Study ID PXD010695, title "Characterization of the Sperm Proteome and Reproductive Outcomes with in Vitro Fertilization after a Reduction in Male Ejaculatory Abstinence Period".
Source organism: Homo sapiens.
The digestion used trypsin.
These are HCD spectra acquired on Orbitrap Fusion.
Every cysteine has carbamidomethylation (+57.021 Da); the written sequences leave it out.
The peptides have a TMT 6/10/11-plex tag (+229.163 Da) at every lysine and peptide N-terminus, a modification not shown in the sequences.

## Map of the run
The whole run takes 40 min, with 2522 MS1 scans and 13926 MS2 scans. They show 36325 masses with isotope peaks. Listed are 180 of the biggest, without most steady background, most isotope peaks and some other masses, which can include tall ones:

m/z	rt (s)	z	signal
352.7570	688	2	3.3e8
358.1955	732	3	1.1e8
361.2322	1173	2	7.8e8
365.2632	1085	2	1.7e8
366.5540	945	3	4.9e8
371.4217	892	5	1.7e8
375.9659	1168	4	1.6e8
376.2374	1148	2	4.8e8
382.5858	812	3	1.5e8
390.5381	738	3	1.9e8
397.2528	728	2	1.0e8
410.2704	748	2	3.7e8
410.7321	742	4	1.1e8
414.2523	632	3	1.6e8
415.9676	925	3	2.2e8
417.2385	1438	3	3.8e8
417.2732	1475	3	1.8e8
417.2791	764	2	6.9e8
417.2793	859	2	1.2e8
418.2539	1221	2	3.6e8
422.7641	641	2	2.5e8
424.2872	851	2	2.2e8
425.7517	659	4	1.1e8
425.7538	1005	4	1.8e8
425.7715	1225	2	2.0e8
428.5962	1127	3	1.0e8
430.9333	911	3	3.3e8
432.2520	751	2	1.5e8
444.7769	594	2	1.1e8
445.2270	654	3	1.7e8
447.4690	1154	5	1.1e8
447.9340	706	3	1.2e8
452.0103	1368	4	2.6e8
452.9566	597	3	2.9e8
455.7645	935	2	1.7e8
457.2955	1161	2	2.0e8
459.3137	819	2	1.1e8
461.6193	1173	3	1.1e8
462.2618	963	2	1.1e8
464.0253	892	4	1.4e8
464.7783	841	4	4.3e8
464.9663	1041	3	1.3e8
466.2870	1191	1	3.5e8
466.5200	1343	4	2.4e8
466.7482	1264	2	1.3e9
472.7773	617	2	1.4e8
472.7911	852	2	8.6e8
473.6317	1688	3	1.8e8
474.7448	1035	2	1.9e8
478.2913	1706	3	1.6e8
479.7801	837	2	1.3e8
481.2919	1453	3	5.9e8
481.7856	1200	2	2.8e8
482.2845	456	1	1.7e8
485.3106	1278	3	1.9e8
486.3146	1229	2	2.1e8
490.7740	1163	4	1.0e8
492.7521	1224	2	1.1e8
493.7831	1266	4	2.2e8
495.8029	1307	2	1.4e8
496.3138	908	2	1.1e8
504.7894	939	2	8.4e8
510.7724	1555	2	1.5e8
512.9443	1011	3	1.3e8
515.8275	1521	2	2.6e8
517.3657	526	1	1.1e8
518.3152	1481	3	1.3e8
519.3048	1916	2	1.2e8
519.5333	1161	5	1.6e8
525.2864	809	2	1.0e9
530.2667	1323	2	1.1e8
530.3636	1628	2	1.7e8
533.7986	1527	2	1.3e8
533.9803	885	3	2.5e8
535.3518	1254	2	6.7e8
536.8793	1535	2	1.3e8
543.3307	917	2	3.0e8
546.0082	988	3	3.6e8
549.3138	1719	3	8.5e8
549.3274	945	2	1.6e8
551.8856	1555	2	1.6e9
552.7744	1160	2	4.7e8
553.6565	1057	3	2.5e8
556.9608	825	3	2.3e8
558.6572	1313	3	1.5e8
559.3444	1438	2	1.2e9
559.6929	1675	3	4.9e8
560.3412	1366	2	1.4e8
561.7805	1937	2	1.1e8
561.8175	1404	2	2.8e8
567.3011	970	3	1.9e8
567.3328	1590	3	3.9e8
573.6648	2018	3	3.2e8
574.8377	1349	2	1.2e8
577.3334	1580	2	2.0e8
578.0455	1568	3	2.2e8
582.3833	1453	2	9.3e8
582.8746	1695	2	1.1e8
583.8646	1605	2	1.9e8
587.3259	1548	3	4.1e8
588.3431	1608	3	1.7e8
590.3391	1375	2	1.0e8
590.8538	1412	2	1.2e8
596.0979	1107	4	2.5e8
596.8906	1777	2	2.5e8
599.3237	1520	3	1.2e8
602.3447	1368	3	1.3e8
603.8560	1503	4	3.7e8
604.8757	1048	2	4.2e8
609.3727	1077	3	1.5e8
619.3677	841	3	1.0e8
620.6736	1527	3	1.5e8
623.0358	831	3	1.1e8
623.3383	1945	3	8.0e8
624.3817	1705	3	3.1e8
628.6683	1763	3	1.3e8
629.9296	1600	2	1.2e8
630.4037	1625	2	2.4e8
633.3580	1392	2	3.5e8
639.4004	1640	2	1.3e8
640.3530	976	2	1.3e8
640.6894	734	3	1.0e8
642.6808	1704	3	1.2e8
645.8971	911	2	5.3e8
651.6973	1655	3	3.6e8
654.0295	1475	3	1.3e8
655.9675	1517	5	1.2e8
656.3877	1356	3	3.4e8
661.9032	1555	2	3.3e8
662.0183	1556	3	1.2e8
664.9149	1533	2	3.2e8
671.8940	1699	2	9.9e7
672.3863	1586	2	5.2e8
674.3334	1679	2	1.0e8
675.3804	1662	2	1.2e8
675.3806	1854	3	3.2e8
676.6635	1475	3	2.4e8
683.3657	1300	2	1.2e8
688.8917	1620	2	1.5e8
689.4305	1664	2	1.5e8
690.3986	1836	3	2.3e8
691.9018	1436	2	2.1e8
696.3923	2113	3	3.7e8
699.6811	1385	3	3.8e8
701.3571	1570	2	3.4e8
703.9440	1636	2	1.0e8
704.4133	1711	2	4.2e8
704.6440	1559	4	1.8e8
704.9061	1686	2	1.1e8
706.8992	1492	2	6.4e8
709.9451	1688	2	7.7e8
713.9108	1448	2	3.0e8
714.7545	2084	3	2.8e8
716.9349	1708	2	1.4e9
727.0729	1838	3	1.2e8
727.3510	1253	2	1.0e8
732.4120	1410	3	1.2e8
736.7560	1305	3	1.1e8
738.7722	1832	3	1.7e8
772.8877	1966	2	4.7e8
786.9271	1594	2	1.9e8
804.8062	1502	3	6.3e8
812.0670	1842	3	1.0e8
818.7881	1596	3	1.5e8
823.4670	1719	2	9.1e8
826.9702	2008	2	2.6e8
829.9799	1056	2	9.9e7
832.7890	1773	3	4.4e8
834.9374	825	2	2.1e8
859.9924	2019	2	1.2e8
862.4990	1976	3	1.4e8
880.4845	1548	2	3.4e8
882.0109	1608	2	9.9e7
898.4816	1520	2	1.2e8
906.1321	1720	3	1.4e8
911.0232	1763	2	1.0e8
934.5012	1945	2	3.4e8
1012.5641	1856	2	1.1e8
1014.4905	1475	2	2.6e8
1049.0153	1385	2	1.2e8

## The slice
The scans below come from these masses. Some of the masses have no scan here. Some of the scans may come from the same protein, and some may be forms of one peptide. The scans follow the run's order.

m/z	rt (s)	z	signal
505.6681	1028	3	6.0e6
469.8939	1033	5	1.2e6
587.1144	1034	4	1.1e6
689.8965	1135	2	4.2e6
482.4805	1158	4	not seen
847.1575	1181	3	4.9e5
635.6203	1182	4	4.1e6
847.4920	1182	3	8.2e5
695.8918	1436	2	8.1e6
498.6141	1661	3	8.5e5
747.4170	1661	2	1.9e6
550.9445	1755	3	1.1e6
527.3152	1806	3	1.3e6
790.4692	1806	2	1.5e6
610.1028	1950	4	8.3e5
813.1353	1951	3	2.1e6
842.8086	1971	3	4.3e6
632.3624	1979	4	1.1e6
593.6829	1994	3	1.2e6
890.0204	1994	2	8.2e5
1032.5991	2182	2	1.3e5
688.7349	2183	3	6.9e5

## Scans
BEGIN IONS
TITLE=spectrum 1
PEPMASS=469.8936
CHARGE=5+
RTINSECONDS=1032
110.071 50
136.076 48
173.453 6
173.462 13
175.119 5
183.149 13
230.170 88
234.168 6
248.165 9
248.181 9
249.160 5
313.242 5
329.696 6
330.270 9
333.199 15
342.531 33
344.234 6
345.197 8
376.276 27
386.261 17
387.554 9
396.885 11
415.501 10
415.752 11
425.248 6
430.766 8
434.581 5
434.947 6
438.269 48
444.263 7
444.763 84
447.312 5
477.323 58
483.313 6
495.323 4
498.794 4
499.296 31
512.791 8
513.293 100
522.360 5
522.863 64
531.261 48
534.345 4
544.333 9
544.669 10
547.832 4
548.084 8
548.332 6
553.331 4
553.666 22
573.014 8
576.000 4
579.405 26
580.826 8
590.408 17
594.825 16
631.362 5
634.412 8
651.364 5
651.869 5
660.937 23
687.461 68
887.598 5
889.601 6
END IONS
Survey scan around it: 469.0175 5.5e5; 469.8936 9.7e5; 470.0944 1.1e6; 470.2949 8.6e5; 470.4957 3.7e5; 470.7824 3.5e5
Top candidate: DADKHYIKPITK
Chance of being right: 0.99
From: Cilia- and flagella-associated protein 206 (CFAP206, Q8IYR0)
Peak assignments: 513.293 b5++; 230.170 intact tag; 444.763 b4++; 687.461 y4; 522.863 y5++; 477.323 y2; 110.071 H immonium; 136.076 Y immonium; 531.261 b3; 342.531 b5+++; 376.276 y1; 579.405 y6++; 660.937 y7++; 553.666 b8+++; 590.408 y3; 594.825 b6++; 396.885 b6+++; 544.333 ADK internal; 634.412 YIK internal; 345.197 b1; 344.234 y4++; 651.869 b7++ isotope; 651.364 b7++; 434.581 b7+++; 495.323 KH internal

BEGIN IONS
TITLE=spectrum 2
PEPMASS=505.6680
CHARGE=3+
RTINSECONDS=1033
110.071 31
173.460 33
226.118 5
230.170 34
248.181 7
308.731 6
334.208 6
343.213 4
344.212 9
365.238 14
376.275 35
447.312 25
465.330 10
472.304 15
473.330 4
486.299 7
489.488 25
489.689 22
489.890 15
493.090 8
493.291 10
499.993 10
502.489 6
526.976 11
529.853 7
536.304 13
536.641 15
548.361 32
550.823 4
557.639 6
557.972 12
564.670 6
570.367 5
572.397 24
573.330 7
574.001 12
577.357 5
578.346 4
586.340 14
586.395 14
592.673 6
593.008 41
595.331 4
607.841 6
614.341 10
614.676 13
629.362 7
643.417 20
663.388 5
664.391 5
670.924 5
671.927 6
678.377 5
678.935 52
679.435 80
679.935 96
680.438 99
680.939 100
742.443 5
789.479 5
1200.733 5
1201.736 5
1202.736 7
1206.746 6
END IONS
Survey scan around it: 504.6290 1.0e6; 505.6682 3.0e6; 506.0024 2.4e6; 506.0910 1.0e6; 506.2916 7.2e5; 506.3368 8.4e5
Top candidate: NLEKPVK
Chance of being right: 0.90
From: Maestro heat-like repeat-containing protein family member 2B (MROH2B, Q7Z745)
Peak assignments: 376.275 y1; 230.170 intact tag; 572.397 y3; 472.304 b4++; 586.395 y6++; 586.340 b3; 499.993 precursor-NH3+++; 465.330 y4++; 344.212 b1; 529.853 y5++; 570.367 b6++

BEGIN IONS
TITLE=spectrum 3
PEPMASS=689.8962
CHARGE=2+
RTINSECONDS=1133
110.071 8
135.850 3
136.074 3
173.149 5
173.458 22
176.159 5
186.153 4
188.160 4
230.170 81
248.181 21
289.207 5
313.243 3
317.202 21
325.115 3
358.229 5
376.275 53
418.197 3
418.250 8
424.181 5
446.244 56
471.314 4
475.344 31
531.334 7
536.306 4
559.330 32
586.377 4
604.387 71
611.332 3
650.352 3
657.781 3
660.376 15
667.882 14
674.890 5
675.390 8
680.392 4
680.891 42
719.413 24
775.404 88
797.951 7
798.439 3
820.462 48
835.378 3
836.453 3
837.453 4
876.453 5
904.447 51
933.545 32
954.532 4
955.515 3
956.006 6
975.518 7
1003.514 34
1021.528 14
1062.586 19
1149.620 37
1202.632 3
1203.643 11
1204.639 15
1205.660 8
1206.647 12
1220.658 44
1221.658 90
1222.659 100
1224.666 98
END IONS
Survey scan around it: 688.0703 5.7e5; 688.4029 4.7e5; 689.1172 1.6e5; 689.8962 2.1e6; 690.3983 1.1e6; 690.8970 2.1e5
Top candidate: SEITDEVK
Chance of being right: 0.99
From: Cilia- and flagella-associated protein 206 (CFAP206, Q8IYR0)
Peak assignments: 775.404 b5; 230.170 intact tag; 604.387 y3; 446.244 b2; 376.275 y1; 904.447 b6; 820.462 y5; 680.891 precursor-H2O++; 1003.514 b7; 559.330 b3; 933.545 y6; 475.344 y2; 719.413 y4; 317.202 b1; 1062.586 y7; 660.376 b4; 418.250 a2; 975.518 a7; 531.334 a3; 289.207 a1; 876.453 a6; 586.377 y3-H2O

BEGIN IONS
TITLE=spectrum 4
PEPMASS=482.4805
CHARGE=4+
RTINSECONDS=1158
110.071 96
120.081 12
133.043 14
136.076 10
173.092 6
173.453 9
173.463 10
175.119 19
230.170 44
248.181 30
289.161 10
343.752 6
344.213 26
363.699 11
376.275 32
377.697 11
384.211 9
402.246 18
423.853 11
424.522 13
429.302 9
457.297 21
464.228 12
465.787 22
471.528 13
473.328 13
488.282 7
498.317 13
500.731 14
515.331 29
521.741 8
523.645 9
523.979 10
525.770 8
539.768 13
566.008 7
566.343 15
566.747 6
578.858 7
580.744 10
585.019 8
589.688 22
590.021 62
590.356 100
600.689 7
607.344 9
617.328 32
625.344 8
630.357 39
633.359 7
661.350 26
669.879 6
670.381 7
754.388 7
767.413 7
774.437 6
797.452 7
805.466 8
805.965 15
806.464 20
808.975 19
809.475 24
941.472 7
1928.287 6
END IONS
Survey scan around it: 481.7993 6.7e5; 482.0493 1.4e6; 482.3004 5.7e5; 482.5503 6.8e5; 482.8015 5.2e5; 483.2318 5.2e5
Top candidate: NLCHMDCHDLLNR
Chance of being right: 0.99
From: Sperm acrosome-associated protein 5 (SPACA5, Q96QH8)
Peak assignments: 110.071 H immonium; 230.170 intact tag; 630.357 y5; 617.328 b3; 515.331 y4; 344.213 b1; 457.297 b2; 175.119 y1; 402.246 y3; 500.731 b6++; 133.043 C(cam) immonium; 471.528 b9+++; 464.228 y7++; 377.697 b4++; 580.744 b7++; 289.161 y2; 384.211 y6++; 429.302 a2; 521.741 y8++; 754.388 b4; 767.413 y6

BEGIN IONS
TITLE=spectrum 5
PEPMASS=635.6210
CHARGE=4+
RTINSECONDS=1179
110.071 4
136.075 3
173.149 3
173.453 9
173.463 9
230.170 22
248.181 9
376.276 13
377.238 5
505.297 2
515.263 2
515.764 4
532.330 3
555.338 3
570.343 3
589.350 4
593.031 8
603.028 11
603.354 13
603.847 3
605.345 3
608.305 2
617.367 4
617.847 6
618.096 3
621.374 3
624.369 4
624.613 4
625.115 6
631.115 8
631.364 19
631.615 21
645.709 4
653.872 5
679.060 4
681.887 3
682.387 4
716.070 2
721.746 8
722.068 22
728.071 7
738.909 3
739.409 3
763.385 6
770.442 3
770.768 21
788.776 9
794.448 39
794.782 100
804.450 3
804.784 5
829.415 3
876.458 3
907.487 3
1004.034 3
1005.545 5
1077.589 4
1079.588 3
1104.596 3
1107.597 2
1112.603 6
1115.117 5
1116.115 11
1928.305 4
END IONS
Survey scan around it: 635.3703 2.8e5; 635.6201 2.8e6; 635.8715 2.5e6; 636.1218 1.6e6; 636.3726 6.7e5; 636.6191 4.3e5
Top candidate: FQEEIKENTKNDK
Chance of being right: 0.99
From: Tumor necrosis factor ligand superfamily member 10 (TNFSF10, P50591)
Peak assignments: 230.170 intact tag; 722.068 b12+++; 631.615 precursor-NH3++++ isotope; 631.364 precursor-NH3++++; 376.276 y1; 593.031 y9+++; 631.115 precursor-H2O++++; 721.746 y12+++; 763.385 b4; 377.238 b1; 653.872 y7++; 589.350 y6++; 617.367 b6++; 682.387 b7++ isotope; 679.060 y11+++; 645.709 b10+++; 681.887 b7++; 532.330 y5++; 555.338 y8+++; 739.409 b8++ isotope; 738.909 b8++; 605.345 y3; 505.297 b2

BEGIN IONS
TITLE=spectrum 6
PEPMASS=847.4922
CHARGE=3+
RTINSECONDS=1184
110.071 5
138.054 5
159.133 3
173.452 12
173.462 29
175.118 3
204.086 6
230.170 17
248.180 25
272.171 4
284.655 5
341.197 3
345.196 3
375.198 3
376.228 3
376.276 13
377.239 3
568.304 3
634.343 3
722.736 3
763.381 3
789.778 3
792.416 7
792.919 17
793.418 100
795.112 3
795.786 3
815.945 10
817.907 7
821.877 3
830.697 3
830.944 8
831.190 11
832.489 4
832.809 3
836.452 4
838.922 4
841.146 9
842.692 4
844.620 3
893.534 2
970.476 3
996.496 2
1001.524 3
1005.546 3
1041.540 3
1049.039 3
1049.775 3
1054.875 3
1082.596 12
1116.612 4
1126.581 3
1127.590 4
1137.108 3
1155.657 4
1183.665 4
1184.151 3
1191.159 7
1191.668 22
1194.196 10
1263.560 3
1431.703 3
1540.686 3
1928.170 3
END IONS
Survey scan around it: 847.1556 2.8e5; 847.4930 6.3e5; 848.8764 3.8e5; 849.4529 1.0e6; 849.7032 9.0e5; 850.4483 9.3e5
Top candidate: FQEEIKENTKNDK via the M+1 peak
Chance of being right: 0.75
From: Tumor necrosis factor ligand superfamily member 10 (TNFSF10, P50591), if the peptide is right
Peak assignments: 230.170 intact tag; 376.276 y1; 1082.596 b12++; 841.146 precursor-H2O+++; 763.381 b4; 377.239 b1; 634.343 b3

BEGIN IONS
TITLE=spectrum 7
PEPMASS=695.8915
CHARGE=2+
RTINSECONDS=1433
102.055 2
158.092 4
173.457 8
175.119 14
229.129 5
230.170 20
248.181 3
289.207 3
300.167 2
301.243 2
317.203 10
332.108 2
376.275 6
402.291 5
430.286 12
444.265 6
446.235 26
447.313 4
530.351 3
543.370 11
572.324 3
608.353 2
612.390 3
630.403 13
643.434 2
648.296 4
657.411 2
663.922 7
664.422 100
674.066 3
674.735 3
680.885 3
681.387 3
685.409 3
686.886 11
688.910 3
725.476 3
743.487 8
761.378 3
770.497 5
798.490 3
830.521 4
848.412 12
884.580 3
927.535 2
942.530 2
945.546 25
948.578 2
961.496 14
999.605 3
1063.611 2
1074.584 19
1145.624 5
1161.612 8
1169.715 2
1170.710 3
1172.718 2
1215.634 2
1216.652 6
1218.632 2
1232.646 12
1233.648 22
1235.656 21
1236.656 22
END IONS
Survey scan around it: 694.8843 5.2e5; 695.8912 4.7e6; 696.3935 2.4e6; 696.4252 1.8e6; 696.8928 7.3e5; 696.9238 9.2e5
Top candidate: SILSISDEAAR
Chance of being right: 0.99
From: Isoform 3 of Cysteine--tRNA ligase, cytoplasmic (CARS1, P49589-3)
Peak assignments: 446.235 y4; 945.546 b7; 230.170 intact tag; 1074.584 b8; 961.496 y9; 175.119 y1; 630.403 b4; 430.286 b2; 848.412 y8; 686.886 precursor-H2O++; 543.370 b3; 317.203 b1; 743.487 b5; 1216.652 b10; 1145.624 b9; 402.291 a2; 229.129 y2-NH3; 648.296 y6; 830.521 b6; 158.092 y1-NH3; 761.378 y7; 289.207 a1; 725.476 b5-H2O; 612.390 b4-H2O; 332.108 SDE internal; 927.535 b7-H2O; 102.055 E immonium; 300.167 y3-NH3

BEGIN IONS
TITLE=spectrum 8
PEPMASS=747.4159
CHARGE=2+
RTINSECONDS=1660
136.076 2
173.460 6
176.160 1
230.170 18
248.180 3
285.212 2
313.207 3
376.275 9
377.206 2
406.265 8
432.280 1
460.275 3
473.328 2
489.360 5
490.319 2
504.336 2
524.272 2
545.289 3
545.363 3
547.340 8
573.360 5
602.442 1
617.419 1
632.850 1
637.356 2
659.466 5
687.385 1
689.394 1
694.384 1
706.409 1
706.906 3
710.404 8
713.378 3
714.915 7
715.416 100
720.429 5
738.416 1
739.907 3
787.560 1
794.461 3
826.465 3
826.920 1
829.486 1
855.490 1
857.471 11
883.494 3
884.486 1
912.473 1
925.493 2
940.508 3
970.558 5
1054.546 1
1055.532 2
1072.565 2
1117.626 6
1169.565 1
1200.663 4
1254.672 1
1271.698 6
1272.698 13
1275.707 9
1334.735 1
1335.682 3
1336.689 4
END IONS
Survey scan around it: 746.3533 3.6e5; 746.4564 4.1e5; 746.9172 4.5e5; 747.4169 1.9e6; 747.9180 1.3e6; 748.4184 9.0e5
Top candidate: M[Oxidation]FIFYGNK
Chance of being right: 0.99
From: AP-2 complex subunit alpha-2 (AP2A2, O94973)
Peak assignments: 715.416 precursor-CH4SO++; 230.170 intact tag; 857.471 y5; 376.275 y1; 547.340 y3; 710.404 y4; 1117.626 y7; 970.558 y6; 573.360 b3-CH4SO; 720.429 b4-CH4SO; 460.275 b2-CH4SO; 940.508 b6-CH4SO; 883.494 b5-CH4SO; 637.356 b3; 377.206 b1; 524.272 b2; 490.319 y2; 136.076 Y immonium; 738.416 precursor-H2O++

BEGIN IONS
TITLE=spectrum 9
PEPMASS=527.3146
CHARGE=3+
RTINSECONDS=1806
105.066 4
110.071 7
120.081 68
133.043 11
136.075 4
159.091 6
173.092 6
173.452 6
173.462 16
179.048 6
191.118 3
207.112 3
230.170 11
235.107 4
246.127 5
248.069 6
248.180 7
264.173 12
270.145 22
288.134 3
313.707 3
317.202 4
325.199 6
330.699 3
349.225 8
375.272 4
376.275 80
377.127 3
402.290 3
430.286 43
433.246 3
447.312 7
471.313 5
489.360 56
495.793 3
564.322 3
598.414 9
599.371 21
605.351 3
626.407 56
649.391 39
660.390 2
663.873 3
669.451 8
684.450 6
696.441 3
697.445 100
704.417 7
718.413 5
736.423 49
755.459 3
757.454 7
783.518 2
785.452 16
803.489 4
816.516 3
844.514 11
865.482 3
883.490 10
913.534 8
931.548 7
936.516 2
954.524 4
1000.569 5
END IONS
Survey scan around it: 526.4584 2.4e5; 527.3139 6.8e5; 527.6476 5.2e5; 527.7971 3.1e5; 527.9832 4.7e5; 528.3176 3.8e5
Top candidate: SLPVAFSCLK
Chance of being right: 0.99
From: Uncharacterized protein C11orf42 (C11orf42, Q8N5U0)
Peak assignments: 697.445 b5; 376.275 y1; 120.081 F immonium; 489.360 y2; 626.407 b4; 736.423 y4; 430.286 b2; 649.391 y3; 230.170 intact tag; 844.514 b6; 133.043 C(cam) immonium; 883.490 y5; 598.414 a4; 669.451 a5; 913.534 b7-H2O; 931.548 b7; 325.199 y3++; 248.069 SC internal; 718.413 y4-H2O; 317.202 b1; 235.107 FS internal; 954.524 y6; 433.246 y5-H2O++; 816.516 a6; 402.290 a2; 207.112 FS-CO internal; 865.482 y5-H2O; 936.516 y6-H2O

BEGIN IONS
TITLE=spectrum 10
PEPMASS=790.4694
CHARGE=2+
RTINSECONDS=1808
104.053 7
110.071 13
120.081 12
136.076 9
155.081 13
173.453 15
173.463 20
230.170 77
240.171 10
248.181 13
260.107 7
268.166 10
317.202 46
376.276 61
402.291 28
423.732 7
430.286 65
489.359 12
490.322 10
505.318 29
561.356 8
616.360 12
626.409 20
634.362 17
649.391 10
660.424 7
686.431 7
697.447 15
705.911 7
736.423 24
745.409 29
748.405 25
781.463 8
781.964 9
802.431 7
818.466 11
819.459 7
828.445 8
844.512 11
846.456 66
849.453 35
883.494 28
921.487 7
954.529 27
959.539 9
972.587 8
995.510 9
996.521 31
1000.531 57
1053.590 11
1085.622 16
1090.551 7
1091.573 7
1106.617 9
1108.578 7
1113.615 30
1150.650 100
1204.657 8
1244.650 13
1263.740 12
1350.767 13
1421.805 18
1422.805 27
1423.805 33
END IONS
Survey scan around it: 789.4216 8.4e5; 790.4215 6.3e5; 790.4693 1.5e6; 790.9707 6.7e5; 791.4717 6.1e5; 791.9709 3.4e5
The same neutral mass as scan 9, in a different charge state and at about the same time. The peaks in common include scan 9's b5, b6, y1, y2, y3, y4, y5 and y6.
Top candidate: SLPVAFSCLK
Chance of being right: 0.99
From: Uncharacterized protein C11orf42 (C11orf42, Q8N5U0)
Peak assignments: 1150.650 y8; 230.170 intact tag; 430.286 b2; 376.276 y1; 317.202 b1; 402.291 a2; 883.494 y5; 954.529 y6; 736.423 y4; 626.409 b4; 697.447 b5; 120.081 F immonium; 489.359 y2; 1263.740 y9; 844.512 b6; 1053.590 y7; 649.391 y3; 268.166 PVA internal; 781.964 precursor-H2O++ isotope; 781.463 precursor-H2O++; 1204.657 b9; 1091.573 b8

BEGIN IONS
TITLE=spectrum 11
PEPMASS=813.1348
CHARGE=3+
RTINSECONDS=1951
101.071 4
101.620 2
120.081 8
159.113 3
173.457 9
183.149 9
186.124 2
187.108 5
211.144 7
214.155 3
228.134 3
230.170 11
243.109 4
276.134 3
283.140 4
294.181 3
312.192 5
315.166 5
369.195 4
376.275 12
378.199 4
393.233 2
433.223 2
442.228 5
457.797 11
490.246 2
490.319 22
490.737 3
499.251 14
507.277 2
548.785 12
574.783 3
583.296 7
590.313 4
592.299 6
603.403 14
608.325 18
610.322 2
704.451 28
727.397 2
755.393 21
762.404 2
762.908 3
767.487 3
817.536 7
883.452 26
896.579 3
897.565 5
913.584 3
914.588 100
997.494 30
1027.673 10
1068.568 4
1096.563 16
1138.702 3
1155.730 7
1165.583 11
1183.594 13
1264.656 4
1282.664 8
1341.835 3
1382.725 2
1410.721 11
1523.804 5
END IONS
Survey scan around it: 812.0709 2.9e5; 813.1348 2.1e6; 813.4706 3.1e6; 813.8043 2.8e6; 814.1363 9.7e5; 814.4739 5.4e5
Top candidate: YGGTFQNVSVQLPITLNK
Chance of being right: 0.99
From: AP-2 complex subunit alpha-2 (AP2A2, O94973)
Peak assignments: 914.588 y6; 997.494 b7; 704.451 y4; 883.452 b6; 490.319 y2; 755.393 b5; 608.325 b4; 1096.563 b8; 603.403 y3; 1183.594 b9; 376.275 y1; 1165.583 b9-H2O; 230.170 intact tag; 1410.721 b11; 457.797 y6++; 1027.673 y7; 183.149 LP-CO internal; 1282.664 b10; 120.081 F immonium; 817.536 y5; 211.144 LP internal; 1155.730 y8; 1523.804 b12; 312.192 PIT internal; 897.565 y6-NH3; 187.108 VS internal; 315.166 SVQ internal; 243.109 QN internal; 1068.568 a8; 101.071 Q immonium; 590.313 b4-H2O; 1264.656 b10-H2O; 294.181 PIT-H2O internal; 159.113 VS-CO internal; 1341.835 y10; 276.134 FQ internal; 228.134 VQ internal; 1138.702 y8-NH3; 896.579 y6-H2O; 507.277 b3; 393.233 b1; 1382.725 a11; 727.397 a5

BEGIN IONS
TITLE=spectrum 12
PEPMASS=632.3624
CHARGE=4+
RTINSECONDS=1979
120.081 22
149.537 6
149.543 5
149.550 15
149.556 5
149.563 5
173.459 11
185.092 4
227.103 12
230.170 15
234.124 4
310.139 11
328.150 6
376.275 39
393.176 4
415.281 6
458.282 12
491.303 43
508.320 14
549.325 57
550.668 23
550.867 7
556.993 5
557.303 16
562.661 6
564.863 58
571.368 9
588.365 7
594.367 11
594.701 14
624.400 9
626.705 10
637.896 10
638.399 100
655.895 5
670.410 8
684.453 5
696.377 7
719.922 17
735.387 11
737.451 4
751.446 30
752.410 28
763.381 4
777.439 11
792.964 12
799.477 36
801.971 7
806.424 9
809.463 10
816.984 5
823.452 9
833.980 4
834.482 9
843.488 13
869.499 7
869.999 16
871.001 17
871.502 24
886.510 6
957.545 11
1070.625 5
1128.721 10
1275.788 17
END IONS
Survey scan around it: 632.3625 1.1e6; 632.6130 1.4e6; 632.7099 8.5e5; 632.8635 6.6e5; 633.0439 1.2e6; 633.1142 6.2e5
Top candidate: KLEWLFPETTANFDK
Chance of being right: 0.99
From: Cilia- and flagella-associated protein 206 (CFAP206, Q8IYR0)
Peak assignments: 638.399 b6++; 564.863 b5++; 491.303 y2; 376.275 y1; 751.446 b8++; 752.410 y4; 120.081 F immonium; 1275.788 b6; 230.170 intact tag; 508.320 b4++; 843.488 b10-H2O++; 227.103 PE internal; 792.964 b9-H2O++; 735.387 y4-NH3; 310.139 PET-H2O internal; 1128.721 b5; 806.424 y5-NH3; 823.452 y5; 801.971 b9++; 415.281 b3++; 328.150 PET internal

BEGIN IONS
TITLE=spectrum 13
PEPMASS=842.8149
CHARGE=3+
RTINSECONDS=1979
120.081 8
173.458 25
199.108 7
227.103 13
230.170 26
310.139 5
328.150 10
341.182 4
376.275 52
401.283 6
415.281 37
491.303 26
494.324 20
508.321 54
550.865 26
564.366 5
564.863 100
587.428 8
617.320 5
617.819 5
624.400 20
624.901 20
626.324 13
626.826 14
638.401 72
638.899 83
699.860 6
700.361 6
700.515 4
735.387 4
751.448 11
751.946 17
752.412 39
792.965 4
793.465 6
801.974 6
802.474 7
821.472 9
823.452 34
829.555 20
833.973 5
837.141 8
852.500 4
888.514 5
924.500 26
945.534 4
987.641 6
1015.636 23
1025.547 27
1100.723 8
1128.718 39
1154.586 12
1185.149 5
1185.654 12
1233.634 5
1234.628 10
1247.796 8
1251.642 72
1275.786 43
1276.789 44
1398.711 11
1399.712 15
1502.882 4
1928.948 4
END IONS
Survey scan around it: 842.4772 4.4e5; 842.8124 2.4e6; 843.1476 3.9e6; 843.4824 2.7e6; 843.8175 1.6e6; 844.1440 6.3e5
Same neutral mass as scan 12, at another charge and at about the same time. Recurring here: that scan's b6, b6++, b8++, b9++, y1, y2, y4 and y5.
Top candidate: KLEWLFPETTANFDK
Chance of being right: 0.99
From: Cilia- and flagella-associated protein 206 (CFAP206, Q8IYR0)
Peak assignments: 564.863 b5++; 638.899 b6++ isotope; 638.401 b6++; 1251.642 y9; 508.321 b4++; 376.275 y1; 1276.789 b6 isotope; 1275.786 b6; 1128.718 b5; 752.412 y4; 415.281 b3++; 823.452 y5; 1025.547 y7; 491.303 y2; 230.170 intact tag; 924.500 y6; 1015.636 b4; 829.555 b3; 751.946 b8++ isotope; 1399.712 y10 isotope; 626.826 y9++ isotope; 626.324 y9++; 227.103 PE internal; 1154.586 y8; 751.448 b8++; 1398.711 y10; 328.150 PET internal; 1100.723 a5; 587.428 b1; 120.081 F immonium; 1247.796 a6; 837.141 precursor-NH3+++; 802.474 b9++ isotope; 199.108 PE-CO internal; 801.974 b9++; 987.641 a4; 793.465 b9-H2O++ isotope; 700.361 y10++ isotope; 699.860 y10++; 617.819 y9-H2O++ isotope; 310.139 PET-H2O internal; 617.320 y9-H2O++; 1233.634 y9-H2O; 852.500 b10++; 700.515 b2; 735.387 y4-NH3; 792.965 b9-H2O++

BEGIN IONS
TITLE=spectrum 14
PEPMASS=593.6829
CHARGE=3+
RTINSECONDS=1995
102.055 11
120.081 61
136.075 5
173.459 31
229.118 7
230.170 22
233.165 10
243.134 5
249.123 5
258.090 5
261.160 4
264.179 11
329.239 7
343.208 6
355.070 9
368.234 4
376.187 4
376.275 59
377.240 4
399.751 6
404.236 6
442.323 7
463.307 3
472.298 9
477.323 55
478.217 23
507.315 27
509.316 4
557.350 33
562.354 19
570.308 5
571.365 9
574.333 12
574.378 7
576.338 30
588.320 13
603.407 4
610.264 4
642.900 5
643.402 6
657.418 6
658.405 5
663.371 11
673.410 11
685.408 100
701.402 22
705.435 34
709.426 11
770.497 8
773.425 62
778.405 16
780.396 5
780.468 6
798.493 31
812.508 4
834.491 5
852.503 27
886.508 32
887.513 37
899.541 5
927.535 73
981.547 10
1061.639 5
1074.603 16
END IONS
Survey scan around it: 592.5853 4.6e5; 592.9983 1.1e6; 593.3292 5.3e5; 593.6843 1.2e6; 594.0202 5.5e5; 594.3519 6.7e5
Top candidate: VLDQIEFLDTK
Chance of being right: 0.99
From: Antiviral innate immune response effector IFIT1 (IFIT1, P09914)
Peak assignments: 685.408 b4; 927.535 b6; 120.081 F immonium; 376.275 y1; 477.323 y2; 705.435 y4; 557.350 b3; 798.493 b5; 852.503 y5; 230.170 intact tag; 1074.603 b7; 102.055 E immonium; 981.547 y6; 233.165 FL-CO internal; 770.497 a5; 329.239 b1; 442.323 b2; 229.118 LD internal; 657.418 a4; 899.541 a6; 834.491 y5-H2O; 243.134 IE internal; 376.187 FLD internal; 261.160 FL internal
Probably mixed in: SSPSLPPASPCPALAFWK, 4+, precursor 593.58. Ions: 404.236 b2; 562.354 y2; 588.320 b4; 701.402 b5; 709.426 y3; 1061.639 y7

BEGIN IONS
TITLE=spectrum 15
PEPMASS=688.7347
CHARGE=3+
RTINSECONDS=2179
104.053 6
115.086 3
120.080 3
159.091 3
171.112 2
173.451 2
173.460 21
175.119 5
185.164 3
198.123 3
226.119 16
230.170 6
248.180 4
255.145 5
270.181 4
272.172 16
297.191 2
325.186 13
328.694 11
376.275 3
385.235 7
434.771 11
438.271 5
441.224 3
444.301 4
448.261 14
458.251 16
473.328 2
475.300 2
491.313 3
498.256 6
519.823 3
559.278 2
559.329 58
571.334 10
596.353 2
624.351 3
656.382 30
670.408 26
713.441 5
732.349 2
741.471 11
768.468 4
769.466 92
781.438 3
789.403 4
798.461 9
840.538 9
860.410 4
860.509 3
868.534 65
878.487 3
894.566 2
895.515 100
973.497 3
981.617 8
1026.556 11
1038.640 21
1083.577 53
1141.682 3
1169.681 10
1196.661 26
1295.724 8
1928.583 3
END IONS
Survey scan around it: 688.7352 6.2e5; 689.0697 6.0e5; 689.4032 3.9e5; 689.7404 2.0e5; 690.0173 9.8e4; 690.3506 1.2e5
Top candidate: TLDPLVIGMPQVLWPR
Chance of being right: 0.99
From: Maestro heat-like repeat-containing protein family member 2B (MROH2B, Q7Z745)
Peak assignments: 895.515 y7; 769.466 b5; 868.534 b6; 559.329 b3; 1083.577 y9; 656.382 b4; 1196.661 y10; 670.408 y5; 1038.640 b8; 458.251 y3; 226.119 PQ internal; 272.172 y2; 448.261 y7++; 325.186 PQV internal; 1026.556 y8; 741.471 a5; 1169.681 b9; 571.334 y4; 840.538 a6; 798.461 y6; 981.617 b7; 1295.724 y11; 104.053 M immonium; 230.170 intact tag; 175.119 y1; 438.271 PQVL internal; 255.145 y2-NH3; 270.181 VIG internal; 444.301 b2; 1141.682 a9; 441.224 y3-NH3; 624.351 PQVLW internal; 159.091 W immonium; 878.487 y7-NH3; 198.123 PQ-CO internal; 781.438 y6-NH3; 171.112 IG internal

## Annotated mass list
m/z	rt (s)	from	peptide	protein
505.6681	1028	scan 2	NLEKPVK	MROH2B
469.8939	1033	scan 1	DADKHYIKPITK	CFAP206
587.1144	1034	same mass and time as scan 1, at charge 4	DADKHYIKPITK	CFAP206
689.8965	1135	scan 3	SEITDEVK	CFAP206
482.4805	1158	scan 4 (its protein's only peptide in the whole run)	NLCHMDCHDLLNR	SPACA5 (rests on one peptide)
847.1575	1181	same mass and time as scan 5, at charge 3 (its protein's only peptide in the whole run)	FQEEIKENTKNDK	TNFSF10 (rests on one peptide)
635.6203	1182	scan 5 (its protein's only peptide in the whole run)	FQEEIKENTKNDK	TNFSF10 (rests on one peptide)
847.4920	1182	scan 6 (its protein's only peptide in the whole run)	FQEEIKENTKNDK via the M+1 peak (uncertain)	TNFSF10, if the peptide is right (rests on one peptide)
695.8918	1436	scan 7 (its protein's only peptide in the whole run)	SILSISDEAAR	CARS1 (rests on one peptide)
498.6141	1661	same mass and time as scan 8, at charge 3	M[Oxidation]FIFYGNK	AP2A2
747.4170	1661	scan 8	M[Oxidation]FIFYGNK	AP2A2
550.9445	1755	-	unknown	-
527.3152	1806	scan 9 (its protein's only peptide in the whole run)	SLPVAFSCLK	C11orf42 (rests on one peptide)
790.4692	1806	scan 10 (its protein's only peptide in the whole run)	SLPVAFSCLK	C11orf42 (rests on one peptide)
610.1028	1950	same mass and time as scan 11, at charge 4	YGGTFQNVSVQLPITLNK	AP2A2
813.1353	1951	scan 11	YGGTFQNVSVQLPITLNK	AP2A2
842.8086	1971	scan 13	KLEWLFPETTANFDK	CFAP206
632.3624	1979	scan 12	KLEWLFPETTANFDK	CFAP206
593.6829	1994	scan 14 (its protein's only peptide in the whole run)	VLDQIEFLDTK	IFIT1 (rests on one peptide)
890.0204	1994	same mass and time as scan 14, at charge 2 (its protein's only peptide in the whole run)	VLDQIEFLDTK	IFIT1 (rests on one peptide)
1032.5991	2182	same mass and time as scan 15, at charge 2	TLDPLVIGMPQVLWPR	MROH2B
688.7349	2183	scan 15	TLDPLVIGMPQVLWPR	MROH2B

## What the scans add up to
- Scans 1, 3, 12 and 13: 3 peptides of Cilia- and flagella-associated protein 206 (CFAP206, Q8IYR0). These scans cover residues 397-411, 501-512 and 605-612 of its 622 residues.
- Scans 2 and 15: 2 peptides of Maestro heat-like repeat-containing protein family member 2B (MROH2B, Q7Z745). These scans cover residues 409-415 and 438-453 of its 1585 residues.
- Scans 8 and 11: 2 peptides of AP-2 complex subunit alpha-2 (AP2A2, O94973). These scans cover residues 738-745 and 808-825 of its 939 residues.